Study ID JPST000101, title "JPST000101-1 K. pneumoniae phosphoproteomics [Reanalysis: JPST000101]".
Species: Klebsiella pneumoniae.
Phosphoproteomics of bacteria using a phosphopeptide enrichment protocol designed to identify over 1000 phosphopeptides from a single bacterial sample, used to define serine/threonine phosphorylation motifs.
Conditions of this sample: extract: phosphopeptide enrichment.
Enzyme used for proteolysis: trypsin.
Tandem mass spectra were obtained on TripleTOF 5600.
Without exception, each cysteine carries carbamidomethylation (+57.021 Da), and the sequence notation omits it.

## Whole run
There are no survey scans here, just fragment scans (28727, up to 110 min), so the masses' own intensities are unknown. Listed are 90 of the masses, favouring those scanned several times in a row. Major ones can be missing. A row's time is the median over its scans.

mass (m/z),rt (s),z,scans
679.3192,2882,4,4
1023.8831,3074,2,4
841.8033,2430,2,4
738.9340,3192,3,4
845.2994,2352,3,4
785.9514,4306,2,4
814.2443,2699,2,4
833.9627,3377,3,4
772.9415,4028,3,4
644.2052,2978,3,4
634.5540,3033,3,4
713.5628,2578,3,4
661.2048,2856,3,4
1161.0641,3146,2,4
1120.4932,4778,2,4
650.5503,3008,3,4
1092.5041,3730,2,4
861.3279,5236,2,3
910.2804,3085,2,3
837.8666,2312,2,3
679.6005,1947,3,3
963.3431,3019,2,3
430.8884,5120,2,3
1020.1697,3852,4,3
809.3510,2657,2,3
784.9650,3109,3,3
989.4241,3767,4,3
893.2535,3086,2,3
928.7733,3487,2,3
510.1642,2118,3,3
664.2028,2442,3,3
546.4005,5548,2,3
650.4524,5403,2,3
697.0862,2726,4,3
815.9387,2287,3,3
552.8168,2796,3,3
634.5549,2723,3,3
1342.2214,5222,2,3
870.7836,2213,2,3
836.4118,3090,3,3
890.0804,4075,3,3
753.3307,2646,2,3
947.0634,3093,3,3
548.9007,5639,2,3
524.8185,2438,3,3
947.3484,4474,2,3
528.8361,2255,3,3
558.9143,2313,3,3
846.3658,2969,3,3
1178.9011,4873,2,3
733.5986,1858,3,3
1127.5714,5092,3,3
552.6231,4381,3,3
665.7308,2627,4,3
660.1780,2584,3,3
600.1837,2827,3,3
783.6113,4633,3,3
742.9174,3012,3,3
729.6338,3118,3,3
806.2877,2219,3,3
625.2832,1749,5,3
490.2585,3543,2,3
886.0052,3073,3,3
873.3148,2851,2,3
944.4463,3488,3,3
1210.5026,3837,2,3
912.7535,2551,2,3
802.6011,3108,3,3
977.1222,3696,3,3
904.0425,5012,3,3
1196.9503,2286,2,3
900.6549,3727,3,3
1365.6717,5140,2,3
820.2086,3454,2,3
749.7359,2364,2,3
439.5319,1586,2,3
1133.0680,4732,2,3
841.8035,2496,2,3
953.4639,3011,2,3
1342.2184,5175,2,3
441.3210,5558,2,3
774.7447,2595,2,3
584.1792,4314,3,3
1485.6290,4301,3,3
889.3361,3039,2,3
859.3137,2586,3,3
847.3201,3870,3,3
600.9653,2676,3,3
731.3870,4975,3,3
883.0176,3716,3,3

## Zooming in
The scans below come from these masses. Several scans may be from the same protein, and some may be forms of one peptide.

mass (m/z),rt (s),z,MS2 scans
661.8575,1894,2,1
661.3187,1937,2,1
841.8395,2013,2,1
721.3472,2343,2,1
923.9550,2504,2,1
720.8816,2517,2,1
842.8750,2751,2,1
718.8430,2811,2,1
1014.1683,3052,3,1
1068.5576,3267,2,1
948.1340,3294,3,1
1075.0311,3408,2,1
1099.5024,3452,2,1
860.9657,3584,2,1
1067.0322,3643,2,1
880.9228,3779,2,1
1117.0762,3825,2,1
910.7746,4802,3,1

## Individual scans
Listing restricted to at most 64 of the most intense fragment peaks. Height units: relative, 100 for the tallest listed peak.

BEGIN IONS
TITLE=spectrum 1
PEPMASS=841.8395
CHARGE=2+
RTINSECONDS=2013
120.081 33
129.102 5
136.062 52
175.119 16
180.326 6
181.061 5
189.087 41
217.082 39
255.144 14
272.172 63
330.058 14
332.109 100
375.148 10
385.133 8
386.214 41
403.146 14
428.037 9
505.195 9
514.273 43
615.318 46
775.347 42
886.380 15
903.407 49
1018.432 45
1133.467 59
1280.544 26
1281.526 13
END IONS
Identified fragments:
175.12: y1
272.17: y2
386.21: y3
514.27: y5
615.32: y6
775.35: y7
903.41: y8
1018.43: y9
1133.47: y10
1280.54: y11
217.08: b2
332.11: b3
403.15: b4
255.14: y2-NH3
886.38: y8-NH3
385.13: b4-H2O
189.09: a2
375.15: a4
120.08: immonium F
Peptide: SEDAFDDQCTGANPR
Estimated probability: 0.99
Source protein: Aldehyde-alcohol dehydrogenase (adhE_3, A0A3S5DIA1)

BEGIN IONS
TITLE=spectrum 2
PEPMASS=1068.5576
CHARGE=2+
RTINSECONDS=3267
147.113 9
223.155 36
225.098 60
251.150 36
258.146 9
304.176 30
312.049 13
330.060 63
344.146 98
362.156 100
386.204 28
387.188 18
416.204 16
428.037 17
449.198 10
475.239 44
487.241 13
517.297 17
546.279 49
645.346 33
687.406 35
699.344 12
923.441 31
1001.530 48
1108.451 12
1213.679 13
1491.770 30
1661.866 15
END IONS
Identified fragments:
147.11: y1
517.30: y4
687.41: y6
1001.53: y9
1213.68: y11
1491.77: y13
1661.87: y15
225.10: b2
362.16: b3
475.24: b4
546.28: b5
645.35: b6
923.44: b8
258.15: y2-H2O
386.20: y3-H2O
387.19: y3-NH3
344.15: b3-H2O
223.16: internal HI-CO
251.15: internal HI
Peptide: SHHIAVYDIVGEQGLLQEK
Estimated probability: 0.99
Source protein: 6-phosphogluconolactonase (pgl, A6T6J6)

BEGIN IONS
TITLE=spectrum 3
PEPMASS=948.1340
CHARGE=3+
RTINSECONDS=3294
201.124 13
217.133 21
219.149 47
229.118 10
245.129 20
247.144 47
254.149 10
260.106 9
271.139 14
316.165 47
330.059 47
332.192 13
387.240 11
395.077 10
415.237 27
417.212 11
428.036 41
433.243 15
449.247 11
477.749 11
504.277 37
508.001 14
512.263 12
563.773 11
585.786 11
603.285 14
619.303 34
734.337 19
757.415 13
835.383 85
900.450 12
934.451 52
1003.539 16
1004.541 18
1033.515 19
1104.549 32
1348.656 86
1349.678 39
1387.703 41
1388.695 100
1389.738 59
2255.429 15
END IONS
Identified fragments:
332.19: y3
433.24: y4
504.28: y5
619.30: y6
734.34: y7
835.38: y8
934.45: y9
1033.52: y10
1104.55: y11
1348.66: y13
415.24: y4-H2O
316.17: internal PFA
417.21: internal TPFA
Peptide: (+42.01)-M(+15.99)VAITTTSGTGSEVTPFAVVTDDATGQK
Estimated probability: 0.90
Source protein: Aldehyde-alcohol dehydrogenase (adhE_3, A0A3S5DIA1)

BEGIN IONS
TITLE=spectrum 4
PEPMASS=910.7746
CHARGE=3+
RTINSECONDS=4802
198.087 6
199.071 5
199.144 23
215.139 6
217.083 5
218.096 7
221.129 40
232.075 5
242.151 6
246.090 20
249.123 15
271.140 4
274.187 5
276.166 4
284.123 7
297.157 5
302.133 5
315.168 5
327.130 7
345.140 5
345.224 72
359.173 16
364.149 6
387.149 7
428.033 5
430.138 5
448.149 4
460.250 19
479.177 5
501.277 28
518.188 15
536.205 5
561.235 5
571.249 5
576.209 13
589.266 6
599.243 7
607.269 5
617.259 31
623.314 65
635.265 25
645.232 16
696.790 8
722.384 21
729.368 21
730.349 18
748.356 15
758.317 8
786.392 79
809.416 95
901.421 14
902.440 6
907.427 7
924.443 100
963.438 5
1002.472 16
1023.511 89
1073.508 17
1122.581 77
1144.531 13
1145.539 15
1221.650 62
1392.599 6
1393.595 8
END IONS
Identified fragments:
274.19: y2
345.22: y3
460.25: y4
623.31: y5
722.38: y6
809.42: y7
924.44: y8
1023.51: y9
1122.58: y10
1221.65: y11
249.12: b2
364.15: b3
479.18: b4
536.21: b5
635.27: b6
748.36: b7
518.19: b5-H2O
617.26: b6-H2O
730.35: b7-H2O
221.13: a2
607.27: a6
199.07: internal SE-H2O
199.14: internal VV
217.08: internal SE
232.08: internal CA
284.12: internal VDS-H2O
297.16: internal QSV-H2O
302.13: internal VDS
315.17: internal QSV
327.13: internal SEQ-H2O
345.14: internal SEQ
387.15: internal DN(+0.98)GV
448.15: internal CASE
Peptide: TFDN(+0.98)GVICASEQSVVVVDSVYDAVR
Estimated probability: 0.99
Source protein: Aldehyde-alcohol dehydrogenase (adhE_3, A0A3S5DIA1)

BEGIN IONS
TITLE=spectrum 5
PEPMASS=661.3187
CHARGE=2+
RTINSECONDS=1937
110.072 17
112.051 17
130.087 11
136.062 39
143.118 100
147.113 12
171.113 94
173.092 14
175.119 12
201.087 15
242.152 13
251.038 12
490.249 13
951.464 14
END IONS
Identified fragments:
147.11: y1
490.25: y4
951.46: y9
171.11: b2
242.15: b3
130.09: y1-NH3
143.12: a2
173.09: internal AE-CO
201.09: internal AE
Peptide: AVAESGM(+15.99)GIVEDK
Estimated probability: 0.90
Source protein: Aldehyde-alcohol dehydrogenase (adhE_3, A0A3S5DIA1)

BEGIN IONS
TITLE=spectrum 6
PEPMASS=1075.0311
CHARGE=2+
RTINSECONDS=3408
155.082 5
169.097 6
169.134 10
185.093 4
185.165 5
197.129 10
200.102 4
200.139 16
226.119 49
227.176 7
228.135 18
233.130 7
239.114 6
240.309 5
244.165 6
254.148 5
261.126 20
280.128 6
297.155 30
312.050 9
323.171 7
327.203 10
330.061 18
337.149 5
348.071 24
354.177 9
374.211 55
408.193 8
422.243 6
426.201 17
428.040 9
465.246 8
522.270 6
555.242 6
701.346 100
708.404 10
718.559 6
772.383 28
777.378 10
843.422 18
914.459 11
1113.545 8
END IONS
Identified fragments:
701.35: y6
772.38: y7
843.42: y8
914.46: y9
1113.55: y12
227.18: b2
374.21: b3
200.10: internal GAA
297.16: internal PAQ
408.19: internal M(+15.99)IF
426.20: internal PAQE
555.24: internal PAQEE
Peptide: LIM(+15.99)IFDSAEGAAAAAPAQEEK
Estimated probability: 0.90
Source protein: Acetyltransferase component of pyruvate dehydrogenase complex (ETE62_02810, A0A483G2U4)

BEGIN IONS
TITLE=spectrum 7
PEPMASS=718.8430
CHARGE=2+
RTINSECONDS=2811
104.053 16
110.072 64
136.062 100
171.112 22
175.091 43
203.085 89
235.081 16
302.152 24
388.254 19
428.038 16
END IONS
Identified fragments:
203.09: b2
302.15: b3
175.09: a2
171.11: internal AV
104.05: immonium M
Peptide: MAVAESGMGIVEDK
Estimated probability: 0.60
Source protein: Aldehyde-alcohol dehydrogenase (adhE_3, A0A3S5DIA1), if the peptide is right

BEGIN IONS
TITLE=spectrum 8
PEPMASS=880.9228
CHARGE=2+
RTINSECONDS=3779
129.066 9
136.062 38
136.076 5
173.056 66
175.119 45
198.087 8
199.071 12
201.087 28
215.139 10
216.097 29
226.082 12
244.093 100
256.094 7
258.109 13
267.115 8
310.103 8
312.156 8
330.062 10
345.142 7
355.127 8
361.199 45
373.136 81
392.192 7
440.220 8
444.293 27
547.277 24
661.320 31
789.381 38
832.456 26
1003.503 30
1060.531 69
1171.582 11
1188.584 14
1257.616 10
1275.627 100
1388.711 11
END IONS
Identified fragments:
175.12: y1
361.20: y2
547.28: y3
661.32: y4
789.38: y5
1003.50: y7
1060.53: y8
1188.58: y9
1275.63: y10
1388.71: y11
173.06: b2
244.09: b3
373.14: b4
1257.62: y10-H2O
226.08: b3-H2O
355.13: b4-H2O
216.10: a3
345.14: a4
129.07: internal GA
201.09: internal AE
215.14: internal TI
258.11: internal GAE
Peptide: DGAEISQGTIQNWWR
Estimated probability: 0.99
Source protein: Putative non-heme chloroperoxidase (cpo, A0A332W548)

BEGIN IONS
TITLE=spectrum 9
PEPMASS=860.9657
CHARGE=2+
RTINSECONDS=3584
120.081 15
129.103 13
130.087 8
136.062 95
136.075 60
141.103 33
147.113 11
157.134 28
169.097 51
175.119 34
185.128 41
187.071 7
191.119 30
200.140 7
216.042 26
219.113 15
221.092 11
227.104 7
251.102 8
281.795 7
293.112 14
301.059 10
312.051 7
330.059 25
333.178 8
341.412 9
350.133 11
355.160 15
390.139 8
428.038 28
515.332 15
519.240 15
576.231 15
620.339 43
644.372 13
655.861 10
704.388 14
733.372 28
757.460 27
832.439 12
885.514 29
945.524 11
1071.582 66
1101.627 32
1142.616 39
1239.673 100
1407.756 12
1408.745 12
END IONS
Identified fragments:
175.12: y1
515.33: y4
644.37: y5
757.46: y6
885.51: y7
1071.58: y9
1142.62: y10
1239.67: y11
620.34: y11++
655.86: y12++
1407.76: y13
704.39: y13++
185.13: b2
157.13: a2
141.10: internal PA-CO
169.10: internal PA
187.07: internal GE
227.10: internal EP
355.16: internal PAGE
Peptide: LAEPAPAGEQLENILR
Estimated probability: 0.99
Source protein: Putative NAD(P)H nitroreductase (ydjA, A0A331XTN2)
Likely interfering peptide: YDDNIGVIVLTGEGEK [z=2] - y1 147.11, y3 333.18, y5 519.24, y7 733.37, y8 832.44, y9 945.52

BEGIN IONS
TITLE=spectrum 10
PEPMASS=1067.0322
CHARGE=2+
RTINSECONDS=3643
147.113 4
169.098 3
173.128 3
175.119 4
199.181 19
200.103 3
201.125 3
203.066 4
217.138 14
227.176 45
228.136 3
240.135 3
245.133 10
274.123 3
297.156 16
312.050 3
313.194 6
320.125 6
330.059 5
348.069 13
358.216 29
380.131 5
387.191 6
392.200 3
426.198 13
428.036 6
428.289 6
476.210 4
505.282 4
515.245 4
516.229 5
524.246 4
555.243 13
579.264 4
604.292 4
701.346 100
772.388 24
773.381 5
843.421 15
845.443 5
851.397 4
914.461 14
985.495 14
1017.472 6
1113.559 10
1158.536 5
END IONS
Compared with scan 6, the neutral mass is about 16.00 Da lighter. The peaks in common include that scan's b2, y6, y7, y8, y9 and y12. Moved by the same mass: that scan's b3 to 358.22.
Identified fragments:
147.11: y1
604.29: y5
701.35: y6
772.39: y7
843.42: y8
914.46: y9
985.50: y10
1113.56: y12
227.18: b2
358.22: b3
387.19: y3-H2O
515.25: y4-H2O
516.23: y4-NH3
199.18: a2
169.10: internal AP
200.10: internal AQ
203.07: internal DS
217.14: internal IM-CO
240.14: internal AAP
245.13: internal IM
297.16: internal PAQ
392.20: internal MIF
426.20: internal PAQE
505.28: internal IMIF
555.24: internal PAQEE
Peptide: LIMIFDSAEGAAAAAPAQEEK
Estimated probability: 0.99
Source protein: Acetyltransferase component of pyruvate dehydrogenase complex (ETE62_02810, A0A483G2U4)

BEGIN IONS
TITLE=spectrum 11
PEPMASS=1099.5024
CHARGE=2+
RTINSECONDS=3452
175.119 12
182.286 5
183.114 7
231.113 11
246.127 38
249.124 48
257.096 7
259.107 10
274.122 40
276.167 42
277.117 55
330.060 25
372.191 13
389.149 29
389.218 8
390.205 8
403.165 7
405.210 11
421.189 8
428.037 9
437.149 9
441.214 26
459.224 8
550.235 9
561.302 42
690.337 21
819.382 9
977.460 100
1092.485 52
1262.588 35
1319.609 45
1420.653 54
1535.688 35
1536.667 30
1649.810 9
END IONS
Identified fragments:
175.12: y1
276.17: y2
405.21: y3
561.30: y5
690.34: y6
819.38: y7
977.46: y9
1092.49: y10
1262.59: y12
1319.61: y13
1420.65: y14
1535.69: y15
277.12: b2
390.21: b3
550.24: b4
259.11: b2-H2O
372.19: b3-H2O
249.12: a2
246.13: internal IC-CO
274.12: internal IC
389.15: internal CID
421.19: internal FIC
Peptide: EFICIDTGGIDGTEEGVETR
Estimated probability: 0.99
Source protein: GTPase Der (der, A6TCD0)

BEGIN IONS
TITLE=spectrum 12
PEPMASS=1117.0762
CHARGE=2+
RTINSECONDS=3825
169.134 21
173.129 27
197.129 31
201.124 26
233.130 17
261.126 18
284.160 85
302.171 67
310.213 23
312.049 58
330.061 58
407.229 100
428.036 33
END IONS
Identified fragments:
407.23: y3
201.12: b2
302.17: b3
284.16: b3-H2O
173.13: a2
169.13: internal PV-CO
197.13: internal PV
310.21: internal LPV
Peptide: SITLPVLVM(+15.99)QGDDDQVVPYK
Estimated probability: 0.60
Source protein: Putative non-heme chloroperoxidase (cpo, A0A332W548), if the peptide is right

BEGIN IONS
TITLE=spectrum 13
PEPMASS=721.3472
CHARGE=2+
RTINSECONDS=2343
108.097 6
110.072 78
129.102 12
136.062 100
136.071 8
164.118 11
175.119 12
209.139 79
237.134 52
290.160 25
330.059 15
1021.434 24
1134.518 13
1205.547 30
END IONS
Identified fragments:
175.12: y1
1021.43: y9
1134.52: y10
1205.55: y11
237.13: b2
290.16: b3-H2O
209.14: a2
110.07: immonium H
Peptide: HVALSGEGWNTDR
Estimated probability: 0.90
Source protein: Peptidase B (pepB, A6TCE4)

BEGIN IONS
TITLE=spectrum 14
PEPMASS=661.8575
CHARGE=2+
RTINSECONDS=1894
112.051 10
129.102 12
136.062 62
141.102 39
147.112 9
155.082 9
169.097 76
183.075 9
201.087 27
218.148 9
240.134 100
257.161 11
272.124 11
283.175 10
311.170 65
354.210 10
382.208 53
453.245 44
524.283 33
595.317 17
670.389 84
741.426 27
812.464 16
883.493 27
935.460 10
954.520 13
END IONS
Identified fragments:
147.11: y1
218.15: y2
670.39: y8
741.43: y9
812.46: y10
883.49: y11
954.52: y12
201.09: b2
272.12: b3
129.10: y1-H2O
183.08: b2-H2O
240.13: internal AAP
311.17: internal AAPA
382.21: internal PAAAA
453.25: internal PAAAAA
Peptide: EAAPAAAAPAAAAAAK
Estimated probability: 0.99
Source protein: Acetyltransferase component of pyruvate dehydrogenase complex (ETE62_02810, A0A483G2U4)

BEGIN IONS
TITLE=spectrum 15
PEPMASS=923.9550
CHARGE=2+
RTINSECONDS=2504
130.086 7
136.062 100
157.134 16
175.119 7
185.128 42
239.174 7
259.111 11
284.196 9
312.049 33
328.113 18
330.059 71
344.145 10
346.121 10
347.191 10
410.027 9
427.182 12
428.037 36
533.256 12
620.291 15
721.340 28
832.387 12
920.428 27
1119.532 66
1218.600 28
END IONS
Identified fragments:
347.19: y3
533.26: y5
620.29: y6
721.34: y7
920.43: y9
1119.53: y11
1218.60: y12
185.13: b2
284.20: b3
130.09: y1-NH3
157.13: a2
344.15: internal VDE
Peptide: ALVDETVAQAQTSGEAEK
Estimated probability: 0.99
Source protein: Amino acid transporter (LS45_04370, A0AAW3G708)

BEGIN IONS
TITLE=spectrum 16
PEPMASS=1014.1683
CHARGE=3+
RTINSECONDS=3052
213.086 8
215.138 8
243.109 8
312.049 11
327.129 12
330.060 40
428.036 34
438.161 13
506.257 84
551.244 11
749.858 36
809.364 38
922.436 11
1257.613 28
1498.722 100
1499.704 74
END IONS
Identified fragments:
506.26: y4
809.36: y7
1257.61: y11
1498.72: y14
749.86: y14++
215.14: b2
213.09: internal PD
243.11: internal NGA
327.13: internal PDN
Peptide: ITPDNGALTFAGEAALPGSPTHISTDHHGR
Estimated probability: 0.60
Source protein: 6-phosphogluconolactonase (pgl, A6T6J6), if the peptide is right

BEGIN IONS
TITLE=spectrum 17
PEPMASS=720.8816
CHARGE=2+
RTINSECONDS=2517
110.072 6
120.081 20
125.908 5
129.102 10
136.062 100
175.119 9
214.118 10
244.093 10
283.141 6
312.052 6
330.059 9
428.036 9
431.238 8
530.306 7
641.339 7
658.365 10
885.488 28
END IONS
Identified fragments:
175.12: y1
431.24: y4
530.31: y5
658.37: y6
885.49: y8
214.12: b3
641.34: y6-NH3
Peptide: GGVENVNLQVANAR
Estimated probability: 0.90
Source protein: 2-hydroxyacid dehydrogenase (FZ928_16065, A0A5C2LK19)

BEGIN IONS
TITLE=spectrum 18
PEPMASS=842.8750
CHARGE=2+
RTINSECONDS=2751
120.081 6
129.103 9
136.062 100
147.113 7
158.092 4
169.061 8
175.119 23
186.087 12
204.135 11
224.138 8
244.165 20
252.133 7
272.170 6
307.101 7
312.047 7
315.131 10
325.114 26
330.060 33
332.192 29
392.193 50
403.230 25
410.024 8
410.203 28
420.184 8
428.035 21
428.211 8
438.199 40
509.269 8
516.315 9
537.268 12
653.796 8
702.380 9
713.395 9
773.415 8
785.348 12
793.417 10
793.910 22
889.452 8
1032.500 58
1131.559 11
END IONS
Identified fragments:
147.11: y1
204.14: y2
332.19: y4
403.23: y5
516.32: y6
702.38: y8
773.42: y9
1032.50: y12
1131.56: y13
129.10: y1-H2O
169.06: b2-H2O
186.09: internal GAG
Peptide: EGSS(+79.97)LVGSDAGELAGAGK
Estimated probability: 0.65
Other candidates: EGS(+79.97)SLVGSDAGELAGAGK [0.35]
Source protein: 4-hydroxy-tetrahydrodipicolinate reductase (dapB, P45415)

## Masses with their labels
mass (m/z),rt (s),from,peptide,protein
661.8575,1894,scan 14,EAAPAAAAPAAAAAAK,Acetyltransferase component of pyruvate dehydrogenase complex (A0A483G2U4)
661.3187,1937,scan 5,AVAESGM(+15.99)GIVEDK,Aldehyde-alcohol dehydrogenase (A0A3S5DIA1)
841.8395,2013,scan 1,SEDAFDDQCTGANPR,Aldehyde-alcohol dehydrogenase (A0A3S5DIA1)
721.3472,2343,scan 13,HVALSGEGWNTDR,pepB
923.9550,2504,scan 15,ALVDETVAQAQTSGEAEK,Amino acid transporter (A0AAW3G708)
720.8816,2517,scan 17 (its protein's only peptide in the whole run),GGVENVNLQVANAR,2-hydroxyacid dehydrogenase (A0A5C2LK19) (rests on one peptide)
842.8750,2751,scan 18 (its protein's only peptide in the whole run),EGSS(+79.97)LVGSDAGELAGAGK (site uncertain),dapB (rests on one peptide)
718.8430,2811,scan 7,MAVAESGMGIVEDK (uncertain),"Aldehyde-alcohol dehydrogenase (A0A3S5DIA1), if the peptide is right"
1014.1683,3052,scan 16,ITPDNGALTFAGEAALPGSPTHISTDHHGR (uncertain),"pgl, if the peptide is right"
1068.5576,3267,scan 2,SHHIAVYDIVGEQGLLQEK,pgl
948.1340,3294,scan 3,(+42.01)-M(+15.99)VAITTTSGTGSEVTPFAVVTDDATGQK,Aldehyde-alcohol dehydrogenase (A0A3S5DIA1)
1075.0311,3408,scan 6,LIM(+15.99)IFDSAEGAAAAAPAQEEK,Acetyltransferase component of pyruvate dehydrogenase complex (A0A483G2U4)
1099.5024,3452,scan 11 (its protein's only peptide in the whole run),EFICIDTGGIDGTEEGVETR,der (rests on one peptide)
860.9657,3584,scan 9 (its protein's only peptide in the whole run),LAEPAPAGEQLENILR,ydjA (rests on one peptide)
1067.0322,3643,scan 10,LIMIFDSAEGAAAAAPAQEEK,Acetyltransferase component of pyruvate dehydrogenase complex (A0A483G2U4)
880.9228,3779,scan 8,DGAEISQGTIQNWWR,cpo
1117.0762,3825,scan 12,SITLPVLVM(+15.99)QGDDDQVVPYK (uncertain),"cpo, if the peptide is right"
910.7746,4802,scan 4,TFDN(+0.98)GVICASEQSVVVVDSVYDAVR,Aldehyde-alcohol dehydrogenase (A0A3S5DIA1)

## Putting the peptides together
- Scans 1, 3, 4 and 5: 4 peptides of Aldehyde-alcohol dehydrogenase (adhE_3, A0A3S5DIA1). These scans cover residues 53-65, 239-263, 592-619 and 833-847 of its 904 residues. Scan 7 may belong here too.
- Scans 6, 10 and 14: 2 peptides of Acetyltransferase component of pyruvate dehydrogenase complex (ETE62_02810, A0A483G2U4). These scans cover residues 70-90 and 92-107 of its 632 residues.